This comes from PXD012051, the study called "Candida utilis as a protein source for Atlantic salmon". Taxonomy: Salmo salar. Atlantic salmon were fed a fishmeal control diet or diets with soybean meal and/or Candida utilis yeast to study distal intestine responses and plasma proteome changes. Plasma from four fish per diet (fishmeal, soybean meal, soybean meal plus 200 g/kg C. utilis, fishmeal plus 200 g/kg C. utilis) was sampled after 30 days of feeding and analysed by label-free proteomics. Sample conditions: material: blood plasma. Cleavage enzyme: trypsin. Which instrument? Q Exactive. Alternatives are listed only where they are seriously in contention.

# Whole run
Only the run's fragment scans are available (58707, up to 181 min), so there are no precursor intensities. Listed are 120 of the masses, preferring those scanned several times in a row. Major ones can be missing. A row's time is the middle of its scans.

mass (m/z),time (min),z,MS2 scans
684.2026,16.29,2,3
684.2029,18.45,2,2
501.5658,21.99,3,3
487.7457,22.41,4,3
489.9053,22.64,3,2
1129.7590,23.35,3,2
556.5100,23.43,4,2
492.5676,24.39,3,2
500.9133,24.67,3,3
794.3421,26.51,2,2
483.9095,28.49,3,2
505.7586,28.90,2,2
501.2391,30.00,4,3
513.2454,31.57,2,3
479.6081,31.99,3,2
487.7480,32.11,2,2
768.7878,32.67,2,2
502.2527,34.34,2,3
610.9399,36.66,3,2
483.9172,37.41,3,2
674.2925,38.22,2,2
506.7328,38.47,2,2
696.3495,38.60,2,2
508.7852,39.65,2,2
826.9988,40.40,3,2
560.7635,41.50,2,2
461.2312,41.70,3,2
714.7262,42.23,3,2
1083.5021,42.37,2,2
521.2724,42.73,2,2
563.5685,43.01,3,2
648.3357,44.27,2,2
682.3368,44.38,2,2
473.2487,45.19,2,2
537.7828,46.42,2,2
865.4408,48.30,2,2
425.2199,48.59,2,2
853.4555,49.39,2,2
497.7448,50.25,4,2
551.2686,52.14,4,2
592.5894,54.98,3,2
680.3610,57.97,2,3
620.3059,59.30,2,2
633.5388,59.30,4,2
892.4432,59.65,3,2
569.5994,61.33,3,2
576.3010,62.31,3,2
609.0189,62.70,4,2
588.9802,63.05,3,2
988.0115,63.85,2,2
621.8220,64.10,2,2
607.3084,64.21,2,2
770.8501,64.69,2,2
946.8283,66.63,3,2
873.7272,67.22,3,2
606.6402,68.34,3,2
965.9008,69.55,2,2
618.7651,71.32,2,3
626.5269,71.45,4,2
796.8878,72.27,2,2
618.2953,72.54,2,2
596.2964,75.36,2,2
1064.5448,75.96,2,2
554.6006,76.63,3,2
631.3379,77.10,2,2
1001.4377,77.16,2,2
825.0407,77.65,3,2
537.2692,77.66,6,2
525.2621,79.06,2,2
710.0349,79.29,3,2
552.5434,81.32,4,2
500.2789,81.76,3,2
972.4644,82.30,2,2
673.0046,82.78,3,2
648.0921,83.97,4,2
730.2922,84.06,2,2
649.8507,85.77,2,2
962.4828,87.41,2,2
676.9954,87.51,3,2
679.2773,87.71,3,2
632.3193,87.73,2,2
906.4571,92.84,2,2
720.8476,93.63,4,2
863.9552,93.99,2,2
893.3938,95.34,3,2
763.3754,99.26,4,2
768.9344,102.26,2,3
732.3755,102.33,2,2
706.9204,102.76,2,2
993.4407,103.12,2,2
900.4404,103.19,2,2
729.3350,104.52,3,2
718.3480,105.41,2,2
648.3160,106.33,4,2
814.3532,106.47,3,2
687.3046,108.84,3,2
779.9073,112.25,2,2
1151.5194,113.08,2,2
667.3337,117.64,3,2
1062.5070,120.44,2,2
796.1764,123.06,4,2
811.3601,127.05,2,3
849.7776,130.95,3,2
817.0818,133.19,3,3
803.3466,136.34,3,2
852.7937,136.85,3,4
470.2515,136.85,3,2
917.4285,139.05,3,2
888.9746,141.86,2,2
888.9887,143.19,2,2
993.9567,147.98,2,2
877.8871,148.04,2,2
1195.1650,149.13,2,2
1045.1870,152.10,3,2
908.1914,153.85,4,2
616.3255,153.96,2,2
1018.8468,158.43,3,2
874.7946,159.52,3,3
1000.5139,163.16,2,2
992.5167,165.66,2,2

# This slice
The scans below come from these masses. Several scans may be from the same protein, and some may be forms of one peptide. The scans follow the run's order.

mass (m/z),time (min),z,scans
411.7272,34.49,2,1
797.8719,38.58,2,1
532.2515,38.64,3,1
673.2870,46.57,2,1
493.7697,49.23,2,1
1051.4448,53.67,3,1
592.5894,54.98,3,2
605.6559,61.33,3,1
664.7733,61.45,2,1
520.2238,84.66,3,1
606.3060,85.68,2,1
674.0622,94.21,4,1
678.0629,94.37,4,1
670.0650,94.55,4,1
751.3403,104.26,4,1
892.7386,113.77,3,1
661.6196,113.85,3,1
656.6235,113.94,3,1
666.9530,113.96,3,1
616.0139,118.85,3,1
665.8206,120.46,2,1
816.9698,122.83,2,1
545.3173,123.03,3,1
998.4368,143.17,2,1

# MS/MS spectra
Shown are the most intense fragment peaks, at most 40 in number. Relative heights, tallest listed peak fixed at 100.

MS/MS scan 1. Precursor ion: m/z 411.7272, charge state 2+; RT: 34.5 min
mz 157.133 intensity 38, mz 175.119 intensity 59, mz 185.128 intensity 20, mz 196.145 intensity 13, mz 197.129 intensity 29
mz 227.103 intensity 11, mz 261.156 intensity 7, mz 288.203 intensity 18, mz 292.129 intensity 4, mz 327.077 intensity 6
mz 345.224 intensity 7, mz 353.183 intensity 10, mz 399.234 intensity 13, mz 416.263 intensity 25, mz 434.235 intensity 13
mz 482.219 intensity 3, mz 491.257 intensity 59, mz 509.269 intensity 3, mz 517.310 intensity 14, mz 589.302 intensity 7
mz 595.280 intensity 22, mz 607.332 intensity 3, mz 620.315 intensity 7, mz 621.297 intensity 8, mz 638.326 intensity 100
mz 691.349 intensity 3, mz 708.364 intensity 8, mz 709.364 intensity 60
Possible identities:
1. IAFGSTAR | 99%
From: A disintegrin and metalloproteinase with thrombospondin motifs 13 (adamts13, A0A1S3NJZ7)
Peak labels: 175.119 y1 +R | 434.235 y4 +STA | 491.257 y5 +G | 638.326 y6 +F | 709.364 y7 +A | 185.128 b2 +IA | 620.315 y6-H2O | 621.297 y6-NH3 | 691.349 y7-H2O | 157.133 a2 | 292.129 internal FGS

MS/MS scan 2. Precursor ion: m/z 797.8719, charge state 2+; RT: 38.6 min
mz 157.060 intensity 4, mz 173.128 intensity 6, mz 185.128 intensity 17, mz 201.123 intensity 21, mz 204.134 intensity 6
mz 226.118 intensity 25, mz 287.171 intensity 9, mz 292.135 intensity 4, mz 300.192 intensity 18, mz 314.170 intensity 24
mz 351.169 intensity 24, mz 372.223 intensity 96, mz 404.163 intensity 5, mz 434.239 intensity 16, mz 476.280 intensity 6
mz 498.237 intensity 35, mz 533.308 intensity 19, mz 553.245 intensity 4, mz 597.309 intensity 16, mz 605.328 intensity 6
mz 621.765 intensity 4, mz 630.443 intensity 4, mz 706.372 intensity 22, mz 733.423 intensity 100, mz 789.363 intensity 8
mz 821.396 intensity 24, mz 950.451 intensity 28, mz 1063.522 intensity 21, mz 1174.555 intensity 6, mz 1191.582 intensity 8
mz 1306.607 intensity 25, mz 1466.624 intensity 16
Possible identities:
1. KC[Carbamidomethyl]DQLEDTELTSR | 99%
From: A disintegrin and metalloproteinase with thrombospondin motifs 13 (adamts13, A0A1S3NJZ7)
Peak labels: 476.280 y4 | 605.328 y5 +E | 706.372 y6 +T | 821.396 y7 +D | 1063.522 y9 +LE | 1191.582 y10 +Q | 1306.607 y11 +D | 1466.624 y12 +C[Carbamidomethyl] | 404.163 b3 +KC[Carbamidomethyl]D | 1174.555 y10-NH3 | 789.363 prec-NH3²⁺

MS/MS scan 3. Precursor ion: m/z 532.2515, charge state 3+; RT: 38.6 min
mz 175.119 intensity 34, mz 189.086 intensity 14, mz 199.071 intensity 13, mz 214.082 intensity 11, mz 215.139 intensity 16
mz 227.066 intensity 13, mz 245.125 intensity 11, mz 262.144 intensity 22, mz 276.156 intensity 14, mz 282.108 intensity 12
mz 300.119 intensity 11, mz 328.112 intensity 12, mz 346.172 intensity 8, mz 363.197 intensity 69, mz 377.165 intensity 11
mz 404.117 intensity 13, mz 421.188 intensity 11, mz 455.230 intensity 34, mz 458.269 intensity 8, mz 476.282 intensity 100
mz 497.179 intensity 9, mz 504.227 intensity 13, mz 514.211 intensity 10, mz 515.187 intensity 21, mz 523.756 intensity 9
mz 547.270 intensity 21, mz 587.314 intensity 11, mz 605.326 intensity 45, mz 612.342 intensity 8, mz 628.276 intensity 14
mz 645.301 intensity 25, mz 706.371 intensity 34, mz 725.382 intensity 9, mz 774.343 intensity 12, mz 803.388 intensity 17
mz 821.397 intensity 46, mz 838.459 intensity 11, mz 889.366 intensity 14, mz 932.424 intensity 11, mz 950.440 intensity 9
Same neutral mass as scan 2, in a different charge state and at about the same time. Shared peaks include scan 2's y4, y5, y6 and y7.
Possible identities:
1. KC[Carbamidomethyl]DQLEDTELTSR | 99%
From: A disintegrin and metalloproteinase with thrombospondin motifs 13 (adamts13, A0A1S3NJZ7)
Peak labels: 175.119 y1 +R | 363.197 y3 +TS | 476.282 y4 +L | 605.326 y5 +E | 706.371 y6 +T | 821.397 y7 +D | 950.440 y8 +E | 645.301 b5 | 774.343 b6 +E | 889.366 b7 +D | 245.125 y2-NH3 | 346.172 y3-NH3 | 458.269 y4-H2O | 587.314 y5-H2O | 803.388 y7-H2O | 932.424 y8-H2O | 523.756 y9-NH3²⁺ | 514.211 b4-H2O | 515.187 b4-NH3 | 628.276 b5-NH3 | 189.086 internal TS | 215.139 internal LT

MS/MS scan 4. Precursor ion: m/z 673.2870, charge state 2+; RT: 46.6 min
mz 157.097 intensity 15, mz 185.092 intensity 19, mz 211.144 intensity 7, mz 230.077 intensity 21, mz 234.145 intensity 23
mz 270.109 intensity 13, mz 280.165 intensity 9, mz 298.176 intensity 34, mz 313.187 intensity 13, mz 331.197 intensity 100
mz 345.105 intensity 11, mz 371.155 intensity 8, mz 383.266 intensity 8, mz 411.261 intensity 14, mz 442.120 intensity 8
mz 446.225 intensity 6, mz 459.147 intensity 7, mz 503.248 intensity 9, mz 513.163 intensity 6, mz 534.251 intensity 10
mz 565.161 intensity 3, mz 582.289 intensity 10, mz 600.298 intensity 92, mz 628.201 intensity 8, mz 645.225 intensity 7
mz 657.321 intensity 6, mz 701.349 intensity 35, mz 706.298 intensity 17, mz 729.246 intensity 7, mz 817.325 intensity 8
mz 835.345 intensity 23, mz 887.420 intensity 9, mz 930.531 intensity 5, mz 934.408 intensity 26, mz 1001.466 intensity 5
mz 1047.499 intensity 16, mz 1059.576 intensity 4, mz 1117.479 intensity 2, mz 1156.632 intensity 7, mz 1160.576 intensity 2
Possible identities:
1. DNDNWTPGDPSK | 99%
From: Fibrinogen beta chain (LOC106578170, A0A1S3NAJ7)
Peak labels: 234.145 y2 +SK | 331.197 y3 +P | 446.225 y4 +D | 503.248 y5 +G | 600.298 y6 +P | 701.349 y7 +T | 887.420 y8 +W | 1001.466 y9 +N | 230.077 b2 +DN | 345.105 b3 +D | 459.147 b4 +N | 645.225 b5 +W | 313.187 y3-H2O | 582.289 y6-H2O | 442.120 b4-NH3 | 628.201 b5-NH3 | 729.246 b6-NH3 | 157.097 internal PS-CO | 185.092 internal PS | 270.109 internal PGD | 371.155 internal TPGD

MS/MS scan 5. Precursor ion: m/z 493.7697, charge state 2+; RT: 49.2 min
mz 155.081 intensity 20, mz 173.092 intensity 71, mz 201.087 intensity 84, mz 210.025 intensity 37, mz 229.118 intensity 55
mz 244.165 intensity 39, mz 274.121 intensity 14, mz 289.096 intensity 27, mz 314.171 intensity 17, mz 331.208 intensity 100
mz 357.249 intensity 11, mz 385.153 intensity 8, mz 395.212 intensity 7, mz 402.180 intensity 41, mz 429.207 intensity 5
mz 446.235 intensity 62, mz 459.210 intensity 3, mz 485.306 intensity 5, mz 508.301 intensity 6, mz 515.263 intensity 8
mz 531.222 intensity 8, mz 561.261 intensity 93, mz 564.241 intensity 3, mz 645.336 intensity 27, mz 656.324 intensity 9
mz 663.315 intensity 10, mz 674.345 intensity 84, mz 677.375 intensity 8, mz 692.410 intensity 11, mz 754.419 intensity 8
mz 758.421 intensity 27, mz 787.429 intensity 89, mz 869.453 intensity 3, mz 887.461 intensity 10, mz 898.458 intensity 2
Possible identities:
1. VEIC[Carbamidomethyl]QLPK | 99%
From: Collagen alpha-3(VI) chain isoform X1 (LOC106581666, A0A1S3NVS2)
Peak labels: 244.165 y2 +PK | 357.249 y3 +L | 485.306 y4 +Q | 645.336 y5 +C[Carbamidomethyl] | 758.421 y6 +I | 887.461 y7 +E | 229.118 b2 +VE | 869.453 y7-H2O

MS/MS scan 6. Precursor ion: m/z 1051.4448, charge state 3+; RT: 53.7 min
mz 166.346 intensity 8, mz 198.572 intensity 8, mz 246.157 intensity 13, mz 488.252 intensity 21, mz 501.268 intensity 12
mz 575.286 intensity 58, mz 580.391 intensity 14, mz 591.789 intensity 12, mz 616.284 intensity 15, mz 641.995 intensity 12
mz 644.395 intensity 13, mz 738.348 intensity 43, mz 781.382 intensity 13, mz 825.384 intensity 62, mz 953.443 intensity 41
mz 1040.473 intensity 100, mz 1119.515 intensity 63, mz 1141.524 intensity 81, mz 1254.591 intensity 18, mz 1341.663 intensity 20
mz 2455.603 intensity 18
Possible identities:
1. SGKVEDVC[Carbamidomethyl]GVC[Carbamidomethyl]GGDGSSC[Carbamidomethyl]SLTSQSYSGGQAR | 90%
From: A disintegrin and metalloproteinase with thrombospondin motifs 13 (adamts13, A0A1S3NJZ7)
Peak labels: 246.157 y2 +AR | 488.252 y5 +GGQ | 575.286 y6 +S | 738.348 y7 +Y | 825.384 y8 +S | 953.443 y9 +Q | 1040.473 y10 +S | 1141.524 y11 +T | 1254.591 y12 +L | 1341.663 y13 +S | 501.268 b5 | 616.284 b6 +D

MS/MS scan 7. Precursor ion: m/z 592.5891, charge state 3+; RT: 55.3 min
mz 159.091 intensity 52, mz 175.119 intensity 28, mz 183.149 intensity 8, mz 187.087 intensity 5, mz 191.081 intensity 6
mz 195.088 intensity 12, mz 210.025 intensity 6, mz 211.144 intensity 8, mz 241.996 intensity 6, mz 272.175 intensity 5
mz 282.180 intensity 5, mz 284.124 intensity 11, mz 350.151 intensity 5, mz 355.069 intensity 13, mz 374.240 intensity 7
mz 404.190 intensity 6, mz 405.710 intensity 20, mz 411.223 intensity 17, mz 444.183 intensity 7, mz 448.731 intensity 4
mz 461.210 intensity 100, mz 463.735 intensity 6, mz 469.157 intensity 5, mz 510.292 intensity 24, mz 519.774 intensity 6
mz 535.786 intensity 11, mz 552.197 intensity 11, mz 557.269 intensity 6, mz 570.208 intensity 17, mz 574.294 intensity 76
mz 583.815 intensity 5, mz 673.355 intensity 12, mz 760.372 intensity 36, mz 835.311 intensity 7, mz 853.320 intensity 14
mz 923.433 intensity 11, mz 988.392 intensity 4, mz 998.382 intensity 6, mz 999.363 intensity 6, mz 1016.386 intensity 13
Possible identities:
1. GHC[Carbamidomethyl]NTPGEYWLGNDR | 99%
From: Fibrinogen beta chain (LOC106578170, A0A1S3NAJ7)
Peak labels: 175.119 y1 +R | 404.190 y3 +ND | 461.210 y4 +G | 574.294 y5 +L | 760.372 y6 +W | 923.433 y7 +Y | 195.088 b2 +GH | 469.157 b4 +C[Carbamidomethyl]N | 570.208 b5 +T | 853.320 b8 +PGE | 1016.386 b9 +Y | 444.183 y4-NH3 | 557.269 y5-NH3 | 552.197 b5-H2O | 835.311 b8-H2O | 998.382 b9-H2O | 999.363 b9-NH3 | 988.392 a9 | 284.124 internal PGE | 350.151 internal YW | 159.091 Imm-W

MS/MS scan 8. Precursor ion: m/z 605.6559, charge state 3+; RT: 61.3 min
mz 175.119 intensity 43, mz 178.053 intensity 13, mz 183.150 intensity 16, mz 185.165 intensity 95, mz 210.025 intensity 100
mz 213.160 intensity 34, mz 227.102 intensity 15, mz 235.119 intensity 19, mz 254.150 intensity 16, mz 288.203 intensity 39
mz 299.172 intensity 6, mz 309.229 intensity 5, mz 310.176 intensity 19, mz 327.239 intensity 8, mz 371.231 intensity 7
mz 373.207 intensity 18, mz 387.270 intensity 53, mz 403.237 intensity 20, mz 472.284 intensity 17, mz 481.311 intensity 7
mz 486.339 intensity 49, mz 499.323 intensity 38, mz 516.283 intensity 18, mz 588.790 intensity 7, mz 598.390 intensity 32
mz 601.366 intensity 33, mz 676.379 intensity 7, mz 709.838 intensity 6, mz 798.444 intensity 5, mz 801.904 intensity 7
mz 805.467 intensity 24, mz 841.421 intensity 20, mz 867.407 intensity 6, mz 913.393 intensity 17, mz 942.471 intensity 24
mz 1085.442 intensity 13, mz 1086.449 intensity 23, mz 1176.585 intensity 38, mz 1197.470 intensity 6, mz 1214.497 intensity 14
Possible identities:
1. LVALNQPHTGNFGGVYK | 90%
From: Collagen alpha-1(XVIII) chain isoform X1 (LOC106590282, A0A1S3Q9M7)
Peak labels: 310.176 y2 +YK | 841.421 y8 | 942.471 y9 +T | 1176.585 y11 +PH | 588.790 y11²⁺ | 709.838 y13²⁺ +NQ | 801.904 y15²⁺ +AL | 213.160 b2 +LV | 516.283 b10²⁺ | 185.165 a2 | 299.172 internal ALN

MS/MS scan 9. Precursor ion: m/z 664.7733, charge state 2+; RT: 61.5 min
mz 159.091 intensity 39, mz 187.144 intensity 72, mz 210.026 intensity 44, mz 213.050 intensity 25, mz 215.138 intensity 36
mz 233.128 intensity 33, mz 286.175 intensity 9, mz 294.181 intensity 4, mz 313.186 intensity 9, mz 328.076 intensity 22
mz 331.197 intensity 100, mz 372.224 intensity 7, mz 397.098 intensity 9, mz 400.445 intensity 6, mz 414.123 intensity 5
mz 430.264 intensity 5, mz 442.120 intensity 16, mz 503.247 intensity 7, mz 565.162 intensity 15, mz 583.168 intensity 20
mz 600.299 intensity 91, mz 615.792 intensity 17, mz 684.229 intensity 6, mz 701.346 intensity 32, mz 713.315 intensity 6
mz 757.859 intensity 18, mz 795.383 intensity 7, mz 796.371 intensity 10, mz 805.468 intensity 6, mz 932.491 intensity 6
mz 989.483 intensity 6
Compared with scan 4, the neutral mass is about 17.03 Da lighter. Shared peaks include that scan's y3, y5, y6 and y7. Shifted by that mass: scan 4's b2 to 213.050, b3 to 328.076, b4 to 442.120.
Possible identities:
1. DN[Ammonia-loss]DNWTPGDPSK | 70%
From: Fibrinogen beta chain (LOC106578170, A0A1S3NAJ7), if the peptide is right
Peak labels: 331.197 y3 +PSK | 503.247 y5 +GD | 600.299 y6 +P | 701.346 y7 +T | 213.050 b2 +DN[Ammonia-loss] | 328.076 b3 +D | 442.120 b4 +N | 313.186 y3-H2O | 414.123 a4 | 159.091 Imm-W

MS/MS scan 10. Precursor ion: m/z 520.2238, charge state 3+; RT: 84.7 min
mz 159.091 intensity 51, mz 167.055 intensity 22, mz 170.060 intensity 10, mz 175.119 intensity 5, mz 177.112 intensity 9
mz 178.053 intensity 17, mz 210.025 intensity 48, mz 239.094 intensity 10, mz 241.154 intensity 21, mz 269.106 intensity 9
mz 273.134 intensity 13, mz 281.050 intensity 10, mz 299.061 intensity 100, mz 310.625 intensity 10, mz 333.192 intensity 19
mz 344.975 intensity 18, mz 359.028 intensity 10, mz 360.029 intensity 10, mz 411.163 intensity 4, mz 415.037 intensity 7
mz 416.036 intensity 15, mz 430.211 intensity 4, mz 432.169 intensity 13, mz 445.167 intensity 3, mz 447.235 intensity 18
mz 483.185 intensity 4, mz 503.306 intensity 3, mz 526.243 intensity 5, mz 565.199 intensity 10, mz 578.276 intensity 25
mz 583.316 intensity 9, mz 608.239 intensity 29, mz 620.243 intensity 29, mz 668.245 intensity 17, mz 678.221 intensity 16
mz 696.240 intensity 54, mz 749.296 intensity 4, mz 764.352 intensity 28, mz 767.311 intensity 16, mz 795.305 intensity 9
Possible identities:
1. HGTDD[Dehydrated]GMVWMNWK | 75%
2. HGTD[Dehydrated]DGMVWMNWK | 10%
These differ only in where the modification sits.
From: Fibrinogen beta chain (LOC106578170, A0A1S3NAJ7)
Peak labels for the first candidate: 333.192 y2 +WK | 447.235 y3 +N | 578.276 y4 +M | 764.352 y5 +W | 526.243 y8²⁺ +GMV | 411.163 b4 | 565.199 b6 +D[Dehydrated]G | 696.240 b7 +M | 795.305 b8 +V | 430.211 y3-NH3 | 678.221 b7-H2O | 668.245 a7 | 767.311 a8 | 432.169 internal WMN | 159.091 Imm-W

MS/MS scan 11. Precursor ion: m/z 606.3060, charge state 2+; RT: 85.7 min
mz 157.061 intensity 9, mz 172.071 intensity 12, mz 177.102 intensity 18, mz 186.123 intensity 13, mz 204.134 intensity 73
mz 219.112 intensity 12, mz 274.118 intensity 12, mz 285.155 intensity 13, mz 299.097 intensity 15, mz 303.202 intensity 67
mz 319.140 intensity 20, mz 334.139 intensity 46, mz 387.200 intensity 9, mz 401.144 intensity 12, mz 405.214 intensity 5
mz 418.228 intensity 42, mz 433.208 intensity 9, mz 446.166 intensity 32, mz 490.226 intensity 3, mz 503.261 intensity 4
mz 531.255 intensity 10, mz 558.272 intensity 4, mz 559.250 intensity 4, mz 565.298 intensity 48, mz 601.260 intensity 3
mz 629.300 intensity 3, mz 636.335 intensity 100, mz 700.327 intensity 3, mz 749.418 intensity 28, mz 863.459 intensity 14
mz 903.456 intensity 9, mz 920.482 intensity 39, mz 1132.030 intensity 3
Possible identities:
1. SGFGNIAFDVGK | 99%
From: Fibrinogen beta chain (LOC106578170, A0A1S3NAJ7)
Peak labels: 204.134 y2 +GK | 303.202 y3 +V | 418.228 y4 +D | 565.298 y5 +F | 636.335 y6 +A | 749.418 y7 +I | 863.459 y8 +N | 920.482 y9 +G | 186.123 y2-H2O | 903.456 y9-NH3 | 274.118 b3-H2O | 446.166 b5-NH3 | 558.272 b6-H2O | 559.250 b6-NH3 | 629.300 b7-H2O | 172.071 internal GN | 219.112 internal AF | 285.155 internal GNI | 319.140 internal FGN | 334.139 internal AFD | 433.208 internal AFDV

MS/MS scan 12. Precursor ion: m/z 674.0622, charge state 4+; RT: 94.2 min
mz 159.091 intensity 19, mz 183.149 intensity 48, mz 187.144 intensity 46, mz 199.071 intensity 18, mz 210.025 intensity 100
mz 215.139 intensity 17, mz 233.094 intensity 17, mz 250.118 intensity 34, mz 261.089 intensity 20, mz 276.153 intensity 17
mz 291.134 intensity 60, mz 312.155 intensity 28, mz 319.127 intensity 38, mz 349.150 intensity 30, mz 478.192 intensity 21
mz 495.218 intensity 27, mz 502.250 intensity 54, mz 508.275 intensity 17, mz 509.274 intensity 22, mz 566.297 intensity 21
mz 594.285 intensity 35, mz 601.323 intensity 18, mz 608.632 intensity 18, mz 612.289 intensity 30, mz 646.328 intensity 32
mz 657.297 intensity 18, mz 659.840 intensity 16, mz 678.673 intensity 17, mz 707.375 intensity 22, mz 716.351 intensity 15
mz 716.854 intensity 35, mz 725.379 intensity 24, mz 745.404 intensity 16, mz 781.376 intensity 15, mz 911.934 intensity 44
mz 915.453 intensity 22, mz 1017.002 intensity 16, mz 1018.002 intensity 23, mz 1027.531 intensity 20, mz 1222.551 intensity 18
Possible identities:
1. QGPTEVLMEM[Oxidation]EDWSGNKVHAQYK | 65%
2. QGPTEVLM[Oxidation]EMEDWSGNKVHAQYK | 25%
These differ only in where the modification sits.
From: Fibrinogen beta chain (LOC106578170, A0A1S3NAJ7)
Peak labels for the first candidate: 509.274 y4 | 646.328 y5 +H | 745.404 y6 +V | 566.297 y10²⁺ | 716.854 y12²⁺ +DW | 781.376 y13²⁺ +E | 612.289 b6 | 725.379 b7 +L | 1027.531 y9-NH3 | 495.218 b5-H2O | 594.285 b6-H2O | 707.375 b7-H2O | 159.091 Imm-W

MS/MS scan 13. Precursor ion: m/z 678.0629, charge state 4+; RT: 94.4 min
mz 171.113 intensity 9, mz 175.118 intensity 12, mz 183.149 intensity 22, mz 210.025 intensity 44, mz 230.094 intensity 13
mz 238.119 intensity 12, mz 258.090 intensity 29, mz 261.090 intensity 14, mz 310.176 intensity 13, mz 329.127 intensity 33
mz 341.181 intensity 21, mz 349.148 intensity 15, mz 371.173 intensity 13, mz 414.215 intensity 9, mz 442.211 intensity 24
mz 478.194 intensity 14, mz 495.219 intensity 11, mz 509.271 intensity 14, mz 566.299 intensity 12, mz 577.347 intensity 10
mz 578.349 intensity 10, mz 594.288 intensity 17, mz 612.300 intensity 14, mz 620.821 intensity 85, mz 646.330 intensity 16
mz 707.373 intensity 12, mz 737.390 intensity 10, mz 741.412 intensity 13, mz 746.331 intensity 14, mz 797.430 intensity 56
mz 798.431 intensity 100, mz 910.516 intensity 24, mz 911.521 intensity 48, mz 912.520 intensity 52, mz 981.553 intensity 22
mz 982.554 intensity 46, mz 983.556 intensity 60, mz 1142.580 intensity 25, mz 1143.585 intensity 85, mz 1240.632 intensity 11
Possible identities:
1. QGPTEVLM[Oxidation]EM[Oxidation]EDWSGNKVHAQYK | 60%
From: Fibrinogen beta chain (LOC106578170, A0A1S3NAJ7), if the peptide is right
Peak labels: 310.176 y2 +YK | 509.271 y4 +AQ | 646.330 y5 +H | 566.299 y10²⁺ | 612.300 b6 | 495.219 b5-H2O | 594.288 b6-H2O | 707.373 b7-H2O

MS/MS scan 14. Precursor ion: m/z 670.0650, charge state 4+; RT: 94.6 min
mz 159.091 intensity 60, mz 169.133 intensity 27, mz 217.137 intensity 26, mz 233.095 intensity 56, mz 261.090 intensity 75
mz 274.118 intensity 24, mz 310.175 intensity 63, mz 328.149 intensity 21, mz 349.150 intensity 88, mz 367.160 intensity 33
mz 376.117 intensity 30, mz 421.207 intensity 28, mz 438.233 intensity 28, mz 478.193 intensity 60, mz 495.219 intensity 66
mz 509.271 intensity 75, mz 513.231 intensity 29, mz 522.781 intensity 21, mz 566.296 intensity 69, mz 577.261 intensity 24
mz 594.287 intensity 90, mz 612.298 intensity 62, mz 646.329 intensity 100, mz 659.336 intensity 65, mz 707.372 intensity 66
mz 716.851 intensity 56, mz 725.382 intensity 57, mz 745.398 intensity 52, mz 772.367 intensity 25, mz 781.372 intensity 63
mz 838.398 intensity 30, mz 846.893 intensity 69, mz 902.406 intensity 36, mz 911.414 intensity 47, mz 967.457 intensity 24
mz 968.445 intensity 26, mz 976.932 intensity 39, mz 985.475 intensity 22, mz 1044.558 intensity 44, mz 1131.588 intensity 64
Possible identities:
1. QGPTEVLMEMEDWSGNKVHAQYK | 99%
From: Fibrinogen beta chain (LOC106578170, A0A1S3NAJ7)
Peak labels: 310.175 y2 +YK | 438.233 y3 +Q | 509.271 y4 +A | 646.329 y5 +H | 745.398 y6 +V | 1044.558 y9 +GNK | 522.781 y9²⁺ | 1131.588 y10 +S | 566.296 y10²⁺ | 659.336 y11²⁺ +W | 716.851 y12²⁺ +D | 781.372 y13²⁺ +E | 846.893 y14²⁺ +M | 911.414 y15²⁺ +E | 976.932 y16²⁺ +M | 513.231 b5 | 612.298 b6 +V | 725.382 b7 +L | 421.207 y3-NH3 | 772.367 y13-H2O²⁺ | 902.406 y15-H2O²⁺ | 367.160 b4-NH3 | 495.219 b5-H2O | 594.287 b6-H2O | 707.372 b7-H2O | 967.457 b9-H2O | 968.445 b9-NH3 | 233.095 internal ME-CO | 261.090 internal ME | 274.118 internal WS | 328.149 internal PTE | 376.117 internal MED | 159.091 Imm-W

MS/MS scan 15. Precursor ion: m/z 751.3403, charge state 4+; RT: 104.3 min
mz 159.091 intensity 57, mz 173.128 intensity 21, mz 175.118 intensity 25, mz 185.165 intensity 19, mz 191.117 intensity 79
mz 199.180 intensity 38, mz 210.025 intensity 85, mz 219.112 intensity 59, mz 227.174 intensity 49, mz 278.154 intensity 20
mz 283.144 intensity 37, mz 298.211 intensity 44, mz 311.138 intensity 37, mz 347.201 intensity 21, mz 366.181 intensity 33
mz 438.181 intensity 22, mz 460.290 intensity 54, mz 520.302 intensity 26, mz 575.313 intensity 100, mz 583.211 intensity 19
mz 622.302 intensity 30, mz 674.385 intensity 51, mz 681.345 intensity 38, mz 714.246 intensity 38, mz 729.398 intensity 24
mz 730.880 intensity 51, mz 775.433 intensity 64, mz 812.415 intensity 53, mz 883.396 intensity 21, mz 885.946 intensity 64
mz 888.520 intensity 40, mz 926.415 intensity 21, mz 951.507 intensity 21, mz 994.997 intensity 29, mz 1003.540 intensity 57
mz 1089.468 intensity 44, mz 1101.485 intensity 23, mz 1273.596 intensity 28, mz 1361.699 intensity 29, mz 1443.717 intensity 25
Possible identities:
1. HGTDDGMVWMN[Deamidated]WKGSWYSLKAIC[Carbamidomethyl]MK | 80%
2. HGTDDGMVWMNWKGSWYSLKAIC[Carbamidomethyl]MK picked at isotope +1 | 10%
The extra dalton could be deamidation or an isotope peak.
From: Fibrinogen beta chain (LOC106578170, A0A1S3NAJ7)
Peak labels for the first candidate: 278.154 y2 +MK | 438.181 y3 +C[Carbamidomethyl] | 622.302 y5 +AI | 1443.717 y12 | 583.211 b6 | 714.246 b7 +M | 159.091 Imm-W

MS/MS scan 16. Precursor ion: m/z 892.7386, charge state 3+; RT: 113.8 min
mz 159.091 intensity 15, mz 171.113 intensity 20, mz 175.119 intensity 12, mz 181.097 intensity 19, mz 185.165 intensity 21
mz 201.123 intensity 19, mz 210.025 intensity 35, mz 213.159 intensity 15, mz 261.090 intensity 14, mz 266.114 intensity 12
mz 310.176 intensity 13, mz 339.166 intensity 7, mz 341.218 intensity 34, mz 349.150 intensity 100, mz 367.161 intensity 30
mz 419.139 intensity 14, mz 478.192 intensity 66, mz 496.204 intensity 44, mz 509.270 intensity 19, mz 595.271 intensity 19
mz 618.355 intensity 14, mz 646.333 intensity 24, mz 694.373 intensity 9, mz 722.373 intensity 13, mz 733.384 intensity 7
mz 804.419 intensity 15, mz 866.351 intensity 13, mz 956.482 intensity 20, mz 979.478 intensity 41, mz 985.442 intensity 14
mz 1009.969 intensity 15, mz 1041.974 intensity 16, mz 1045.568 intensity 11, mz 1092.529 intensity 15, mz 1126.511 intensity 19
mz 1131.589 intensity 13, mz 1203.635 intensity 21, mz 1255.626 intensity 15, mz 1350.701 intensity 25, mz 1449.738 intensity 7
Possible identities:
1. [Gln->pyro-Glu]-QGPTEVLM[Oxidation]EMEDWSGNKVHAQYK | 45%
2. [Gln->pyro-Glu]-QGPTEVLMEM[Oxidation]EDWSGNKVHAQYK | 40%
These differ only in where the modification sits.
From: Fibrinogen beta chain (LOC106578170, A0A1S3NAJ7)
Peak labels for the first candidate: 310.176 y2 +YK | 509.270 y4 +AQ | 646.333 y5 +H | 1131.589 y10 | 266.114 b3 +[Gln->pyro-Glu]-QGP | 367.161 b4 +T | 496.204 b5 +E | 595.271 b6 +V | 349.150 b4-H2O | 478.192 b5-H2O | 339.166 a4 | 185.165 internal VL-CO | 213.159 internal VL | 261.090 internal EM | 159.091 Imm-W

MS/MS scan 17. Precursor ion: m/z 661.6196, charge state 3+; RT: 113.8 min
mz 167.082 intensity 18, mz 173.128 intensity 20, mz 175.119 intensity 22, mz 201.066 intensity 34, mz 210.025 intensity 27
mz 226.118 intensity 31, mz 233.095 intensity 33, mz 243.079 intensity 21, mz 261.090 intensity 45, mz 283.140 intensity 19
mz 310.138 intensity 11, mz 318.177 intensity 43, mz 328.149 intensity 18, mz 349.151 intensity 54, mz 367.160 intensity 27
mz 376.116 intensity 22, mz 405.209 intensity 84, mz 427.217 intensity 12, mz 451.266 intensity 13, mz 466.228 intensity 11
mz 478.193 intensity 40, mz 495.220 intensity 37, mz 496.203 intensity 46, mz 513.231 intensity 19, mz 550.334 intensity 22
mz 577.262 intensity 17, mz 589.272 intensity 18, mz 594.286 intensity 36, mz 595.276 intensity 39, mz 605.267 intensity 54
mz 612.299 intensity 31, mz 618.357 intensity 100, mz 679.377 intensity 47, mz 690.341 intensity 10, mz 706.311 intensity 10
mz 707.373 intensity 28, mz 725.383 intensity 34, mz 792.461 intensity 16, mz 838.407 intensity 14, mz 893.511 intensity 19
Compared with scan 14, the neutral mass is about 694.39 Da lighter. Recurring here: that scan's b5, b6 and b7.
Possible identities:
1. QGPTEVLM[Oxidation]EM[Oxidation]EDWSGNK | 90%
From: Fibrinogen beta chain (LOC106578170, A0A1S3NAJ7)
Peak labels: 318.177 y3 +GNK | 405.209 y4 +S | 706.311 y6 +DW | 283.140 b3 +QGP | 513.231 b5 +TE | 612.299 b6 +V | 725.383 b7 +L | 367.160 b4-NH3 | 495.220 b5-H2O | 496.203 b5-NH3 | 594.286 b6-H2O | 595.276 b6-NH3 | 707.373 b7-H2O | 310.138 internal PTE-H2O | 328.149 internal PTE | 427.217 internal PTEV

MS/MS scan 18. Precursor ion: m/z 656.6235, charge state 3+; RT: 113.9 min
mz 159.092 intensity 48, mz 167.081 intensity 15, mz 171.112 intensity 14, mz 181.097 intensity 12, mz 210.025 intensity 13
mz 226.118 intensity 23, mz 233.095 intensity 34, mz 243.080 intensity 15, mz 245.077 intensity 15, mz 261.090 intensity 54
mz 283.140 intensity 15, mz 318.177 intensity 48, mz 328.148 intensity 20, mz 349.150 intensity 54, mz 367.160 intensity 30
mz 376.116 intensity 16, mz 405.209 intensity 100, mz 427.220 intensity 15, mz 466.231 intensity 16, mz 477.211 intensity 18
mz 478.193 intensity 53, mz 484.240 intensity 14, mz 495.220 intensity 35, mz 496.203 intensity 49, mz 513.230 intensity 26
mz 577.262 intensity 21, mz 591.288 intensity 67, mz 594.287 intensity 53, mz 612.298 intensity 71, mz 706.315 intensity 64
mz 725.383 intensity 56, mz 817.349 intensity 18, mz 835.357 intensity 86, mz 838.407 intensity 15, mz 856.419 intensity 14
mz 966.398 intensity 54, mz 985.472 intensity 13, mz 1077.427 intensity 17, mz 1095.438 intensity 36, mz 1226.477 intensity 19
Possible identities:
1. QGPTEVLM[Oxidation]EMEDWSGNK picked at isotope +1 | 98%
From: Fibrinogen beta chain (LOC106578170, A0A1S3NAJ7)
Peak labels: 318.177 y3 +GNK | 405.209 y4 +S | 591.288 y5 +W | 706.315 y6 +D | 835.357 y7 +E | 966.398 y8 +M | 1095.438 y9 +E | 283.140 b3 +QGP | 513.230 b5 +TE | 612.298 b6 +V | 725.383 b7 +L | 817.349 y7-H2O | 1077.427 y9-H2O | 367.160 b4-NH3 | 495.220 b5-H2O | 496.203 b5-NH3 | 594.287 b6-H2O | 233.095 internal EM-CO | 243.080 internal EM-H2O | 245.077 internal ED | 261.090 internal EM | 328.148 internal PTE | 376.116 internal MED | 427.220 internal PTEV | 159.092 Imm-W

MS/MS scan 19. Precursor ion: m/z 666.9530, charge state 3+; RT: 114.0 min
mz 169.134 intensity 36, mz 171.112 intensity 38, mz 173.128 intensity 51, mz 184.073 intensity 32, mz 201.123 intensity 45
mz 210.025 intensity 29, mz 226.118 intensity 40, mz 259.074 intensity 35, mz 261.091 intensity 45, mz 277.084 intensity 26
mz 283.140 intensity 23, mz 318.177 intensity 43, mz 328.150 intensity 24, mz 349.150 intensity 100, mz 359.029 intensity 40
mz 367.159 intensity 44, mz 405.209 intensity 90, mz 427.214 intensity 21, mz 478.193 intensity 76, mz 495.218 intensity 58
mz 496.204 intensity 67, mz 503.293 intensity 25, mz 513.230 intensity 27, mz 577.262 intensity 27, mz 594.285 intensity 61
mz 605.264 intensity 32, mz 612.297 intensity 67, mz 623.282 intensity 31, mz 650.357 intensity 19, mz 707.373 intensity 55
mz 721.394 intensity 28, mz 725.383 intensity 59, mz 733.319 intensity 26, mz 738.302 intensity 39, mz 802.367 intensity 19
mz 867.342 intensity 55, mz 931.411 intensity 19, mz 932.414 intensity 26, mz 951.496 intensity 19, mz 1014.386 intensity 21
Compared with scan 17, this peptide measures about 16.00 Da heavier. Recurring here: that scan's b3, b5, b6, b7, y3 and y4.
Possible identities:
1. QGPTEVLMEM[Oxidation]EDW[Dioxidation]SGNK | 90%
From: Fibrinogen beta chain (LOC106578170, A0A1S3NAJ7)
Peak labels: 318.177 y3 +GNK | 405.209 y4 +S | 623.282 y5 +W[Dioxidation] | 738.302 y6 +D | 867.342 y7 +E | 1014.386 y8 +M[Oxidation] | 283.140 b3 +QGP | 513.230 b5 +TE | 612.297 b6 +V | 725.383 b7 +L | 605.264 y5-H2O | 367.159 b4-NH3 | 495.218 b5-H2O | 496.204 b5-NH3 | 594.285 b6-H2O | 707.373 b7-H2O | 259.074 internal EM[Oxidation]-H2O | 261.091 internal ME | 277.084 internal EM[Oxidation] | 328.150 internal PTE

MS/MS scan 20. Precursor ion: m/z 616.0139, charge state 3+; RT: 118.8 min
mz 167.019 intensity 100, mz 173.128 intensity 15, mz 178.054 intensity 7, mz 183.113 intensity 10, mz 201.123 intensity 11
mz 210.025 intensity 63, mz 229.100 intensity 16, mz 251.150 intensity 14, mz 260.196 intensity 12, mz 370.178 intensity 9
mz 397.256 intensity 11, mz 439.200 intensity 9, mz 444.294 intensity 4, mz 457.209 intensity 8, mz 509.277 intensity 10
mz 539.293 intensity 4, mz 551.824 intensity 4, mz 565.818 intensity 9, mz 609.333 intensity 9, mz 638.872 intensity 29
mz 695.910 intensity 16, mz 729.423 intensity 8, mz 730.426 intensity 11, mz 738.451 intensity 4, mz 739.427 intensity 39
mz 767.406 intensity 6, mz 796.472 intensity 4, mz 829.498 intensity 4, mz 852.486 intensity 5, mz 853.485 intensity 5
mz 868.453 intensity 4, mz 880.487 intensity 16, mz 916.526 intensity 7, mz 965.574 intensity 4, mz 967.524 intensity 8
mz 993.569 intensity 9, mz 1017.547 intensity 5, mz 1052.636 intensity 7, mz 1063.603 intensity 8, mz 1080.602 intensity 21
Possible identities:
1. C[Pyro-carbamidomethyl]ILSIGRPLDEVIHLK | 70%
From: A disintegrin and metalloproteinase with thrombospondin motifs 13 (adamts13, A0A1S3NJZ7), if the peptide is right
Peak labels: 260.196 y2 +LK | 397.256 y3 +H | 738.451 y6 +EVI | 853.485 y7 +D | 1063.603 y9 +PL | 638.872 y11²⁺ +GR | 370.178 b3 +C[Pyro-carbamidomethyl]IL | 457.209 b4 +S | 880.487 b8 | 993.569 b9 +L | 730.426 y13-NH3²⁺ | 439.200 b4-H2O | 229.100 a2

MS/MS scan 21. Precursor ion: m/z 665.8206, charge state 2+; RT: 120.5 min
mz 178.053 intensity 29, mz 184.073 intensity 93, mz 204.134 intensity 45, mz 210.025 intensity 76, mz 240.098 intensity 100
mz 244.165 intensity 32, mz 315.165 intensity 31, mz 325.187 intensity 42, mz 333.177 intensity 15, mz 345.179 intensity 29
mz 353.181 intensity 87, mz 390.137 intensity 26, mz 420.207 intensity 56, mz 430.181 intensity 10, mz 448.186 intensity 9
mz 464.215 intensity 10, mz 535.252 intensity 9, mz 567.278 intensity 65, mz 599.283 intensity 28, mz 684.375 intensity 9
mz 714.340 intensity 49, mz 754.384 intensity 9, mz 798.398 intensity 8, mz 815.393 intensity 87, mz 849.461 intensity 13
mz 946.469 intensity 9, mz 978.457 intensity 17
Possible identities:
1. [Gln->pyro-Glu]-QQLYTFFSEGK | 99%
From: A disintegrin and metalloproteinase with thrombospondin motifs 13 (adamts13, A0A1S3NJZ7)
Peak labels: 204.134 y2 +GK | 333.177 y3 +E | 420.207 y4 +S | 567.278 y5 +F | 714.340 y6 +F | 815.393 y7 +T | 978.457 y8 +Y | 240.098 b2 +[Gln->pyro-Glu]-QQ | 353.181 b3 +L | 315.165 y3-H2O | 599.283 b5-H2O | 325.187 a3

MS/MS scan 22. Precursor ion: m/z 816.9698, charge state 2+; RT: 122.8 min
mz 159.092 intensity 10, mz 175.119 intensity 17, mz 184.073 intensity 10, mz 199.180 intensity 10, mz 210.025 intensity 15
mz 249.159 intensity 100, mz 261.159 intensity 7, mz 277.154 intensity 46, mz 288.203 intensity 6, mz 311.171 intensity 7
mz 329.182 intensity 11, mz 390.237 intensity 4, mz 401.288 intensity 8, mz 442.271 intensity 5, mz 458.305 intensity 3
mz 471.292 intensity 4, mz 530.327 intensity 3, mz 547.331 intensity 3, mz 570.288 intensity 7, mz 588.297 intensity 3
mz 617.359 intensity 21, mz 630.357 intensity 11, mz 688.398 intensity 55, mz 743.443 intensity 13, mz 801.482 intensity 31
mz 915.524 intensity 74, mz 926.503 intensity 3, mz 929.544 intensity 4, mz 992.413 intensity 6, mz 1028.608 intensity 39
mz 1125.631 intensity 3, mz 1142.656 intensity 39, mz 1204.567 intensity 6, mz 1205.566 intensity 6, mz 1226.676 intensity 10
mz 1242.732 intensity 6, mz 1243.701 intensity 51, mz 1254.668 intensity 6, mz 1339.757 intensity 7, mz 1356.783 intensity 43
Possible identities:
1. YILTNLNIASELLR | 99%
From: A disintegrin and metalloproteinase with thrombospondin motifs 13 (adamts13, A0A1S3NJZ7)
Peak labels: 175.119 y1 +R | 288.203 y2 +L | 401.288 y3 +L | 530.327 y4 +E | 617.359 y5 +S | 688.398 y6 +A | 801.482 y7 +I | 915.524 y8 +N | 1028.608 y9 +L | 1142.656 y10 +N | 1243.701 y11 +T | 1356.783 y12 +L | 277.154 b2 +YI | 390.237 b3 +L | 1125.631 y10-NH3 | 1226.676 y11-NH3 | 1339.757 y12-NH3 | 588.297 b5-NH3 | 249.159 a2 | 311.171 internal LTN-H2O | 329.182 internal LTN

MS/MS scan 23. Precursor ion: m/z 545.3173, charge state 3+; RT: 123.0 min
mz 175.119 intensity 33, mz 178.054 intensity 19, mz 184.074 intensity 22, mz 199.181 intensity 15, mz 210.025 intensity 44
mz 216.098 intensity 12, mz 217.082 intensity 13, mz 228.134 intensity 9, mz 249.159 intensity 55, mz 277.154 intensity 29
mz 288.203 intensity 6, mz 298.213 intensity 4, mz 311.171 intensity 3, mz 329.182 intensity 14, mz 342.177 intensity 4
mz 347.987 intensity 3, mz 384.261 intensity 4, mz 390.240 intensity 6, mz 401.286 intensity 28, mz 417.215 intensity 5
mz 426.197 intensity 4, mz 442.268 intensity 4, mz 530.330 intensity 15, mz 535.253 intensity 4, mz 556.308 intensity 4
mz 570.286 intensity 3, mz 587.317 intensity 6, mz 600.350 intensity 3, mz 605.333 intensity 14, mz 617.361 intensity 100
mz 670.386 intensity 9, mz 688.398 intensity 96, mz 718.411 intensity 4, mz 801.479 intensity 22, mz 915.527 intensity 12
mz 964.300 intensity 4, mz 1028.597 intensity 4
Possible identities:
1. YILTNLNIASELLR picked at isotope +1 | 99%
From: A disintegrin and metalloproteinase with thrombospondin motifs 13 (adamts13, A0A1S3NJZ7)
Peak labels: 175.119 y1 +R | 288.203 y2 +L | 401.286 y3 +L | 530.330 y4 +E | 617.361 y5 +S | 688.398 y6 +A | 801.479 y7 +I | 915.527 y8 +N | 1028.597 y9 +L | 277.154 b2 +YI | 390.240 b3 +L | 605.333 b5 +TN | 718.411 b6 +L | 384.261 y3-NH3 | 670.386 y6-H2O | 587.317 b5-H2O | 249.159 a2 | 216.098 internal TN | 217.082 internal SE | 228.134 internal NL | 311.171 internal LTN-H2O | 329.182 internal LTN | 342.177 internal NLN | 442.268 internal ILTN

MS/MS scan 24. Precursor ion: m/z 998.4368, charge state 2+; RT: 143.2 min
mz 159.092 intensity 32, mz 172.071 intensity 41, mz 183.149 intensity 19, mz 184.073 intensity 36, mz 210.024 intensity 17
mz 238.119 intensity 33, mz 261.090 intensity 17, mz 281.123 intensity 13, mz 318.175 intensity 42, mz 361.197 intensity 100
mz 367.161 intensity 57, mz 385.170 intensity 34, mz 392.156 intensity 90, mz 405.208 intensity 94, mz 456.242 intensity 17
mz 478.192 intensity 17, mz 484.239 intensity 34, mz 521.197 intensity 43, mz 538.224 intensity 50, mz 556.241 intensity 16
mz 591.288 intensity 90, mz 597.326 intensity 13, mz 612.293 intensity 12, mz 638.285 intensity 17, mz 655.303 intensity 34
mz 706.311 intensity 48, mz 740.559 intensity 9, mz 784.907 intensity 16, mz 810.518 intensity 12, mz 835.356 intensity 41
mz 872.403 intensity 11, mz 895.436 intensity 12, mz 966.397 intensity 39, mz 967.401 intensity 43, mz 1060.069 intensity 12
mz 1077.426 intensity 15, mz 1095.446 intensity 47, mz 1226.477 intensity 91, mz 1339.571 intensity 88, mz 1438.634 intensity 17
Possible identities: no reliable match

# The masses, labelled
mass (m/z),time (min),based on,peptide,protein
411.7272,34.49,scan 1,IAFGSTAR,adamts13
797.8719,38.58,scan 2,KC[Carbamidomethyl]DQLEDTELTSR,adamts13
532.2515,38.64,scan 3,KC[Carbamidomethyl]DQLEDTELTSR,adamts13
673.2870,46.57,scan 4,DNDNWTPGDPSK,Fibrinogen beta chain (A0A1S3NAJ7)
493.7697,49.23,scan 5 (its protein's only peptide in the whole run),VEIC[Carbamidomethyl]QLPK,Collagen alpha-3(VI) chain isoform X1 (A0A1S3NVS2) (rests on one peptide)
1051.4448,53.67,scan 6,SGKVEDVC[Carbamidomethyl]GVC[Carbamidomethyl]GGDGSSC[Carbamidomethyl]SLTSQSYSGGQAR,adamts13
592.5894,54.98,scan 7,GHC[Carbamidomethyl]NTPGEYWLGNDR,Fibrinogen beta chain (A0A1S3NAJ7)
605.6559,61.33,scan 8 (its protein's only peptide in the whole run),LVALNQPHTGNFGGVYK,Collagen alpha-1(XVIII) chain isoform X1 (A0A1S3Q9M7) (rests on one peptide)
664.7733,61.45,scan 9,DN[Ammonia-loss]DNWTPGDPSK (uncertain),"Fibrinogen beta chain (A0A1S3NAJ7), if the peptide is right"
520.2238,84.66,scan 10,HGTDD[Dehydrated]GMVWMNWK (site uncertain),Fibrinogen beta chain (A0A1S3NAJ7)
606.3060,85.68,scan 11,SGFGNIAFDVGK,Fibrinogen beta chain (A0A1S3NAJ7)
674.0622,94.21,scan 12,QGPTEVLMEM[Oxidation]EDWSGNKVHAQYK (site uncertain),Fibrinogen beta chain (A0A1S3NAJ7)
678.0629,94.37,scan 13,QGPTEVLM[Oxidation]EM[Oxidation]EDWSGNKVHAQYK (uncertain),"Fibrinogen beta chain (A0A1S3NAJ7), if the peptide is right"
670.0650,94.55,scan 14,QGPTEVLMEMEDWSGNKVHAQYK,Fibrinogen beta chain (A0A1S3NAJ7)
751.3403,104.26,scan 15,HGTDDGMVWMN[Deamidated]WKGSWYSLKAIC[Carbamidomethyl]MK (uncertain),Fibrinogen beta chain (A0A1S3NAJ7)
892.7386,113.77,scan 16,[Gln->pyro-Glu]-QGPTEVLM[Oxidation]EMEDWSGNKVHAQYK (site uncertain),Fibrinogen beta chain (A0A1S3NAJ7)
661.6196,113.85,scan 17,QGPTEVLM[Oxidation]EM[Oxidation]EDWSGNK,Fibrinogen beta chain (A0A1S3NAJ7)
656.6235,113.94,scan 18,QGPTEVLM[Oxidation]EMEDWSGNK picked at isotope +1,Fibrinogen beta chain (A0A1S3NAJ7)
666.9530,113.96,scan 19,QGPTEVLMEM[Oxidation]EDW[Dioxidation]SGNK,Fibrinogen beta chain (A0A1S3NAJ7)
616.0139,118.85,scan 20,C[Pyro-carbamidomethyl]ILSIGRPLDEVIHLK (uncertain),"adamts13, if the peptide is right"
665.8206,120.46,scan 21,[Gln->pyro-Glu]-QQLYTFFSEGK,adamts13
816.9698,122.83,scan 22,YILTNLNIASELLR,adamts13
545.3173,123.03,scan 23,YILTNLNIASELLR picked at isotope +1,adamts13
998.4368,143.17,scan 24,no label,-

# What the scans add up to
- Scans 1, 2, 3, 6, 21, 22 and 23: 5 peptides of A disintegrin and metalloproteinase with thrombospondin motifs 13 (adamts13, A0A1S3NJZ7). These scans cover residues 233-246, 397-407, 438-445, 665-695 and 1398-1410 of its 1555 residues. Scan 20 may belong here too.
- Scans 4, 7, 10, 11, 12, 14, 15, 16, 17, 18 and 19: 7 peptides of Fibrinogen beta chain (LOC106578170, A0A1S3NAJ7). These scans cover residues 297-323, 330-352, 406-417 and 454-478 of its 486 residues. Scans 9 and 13 may belong here too.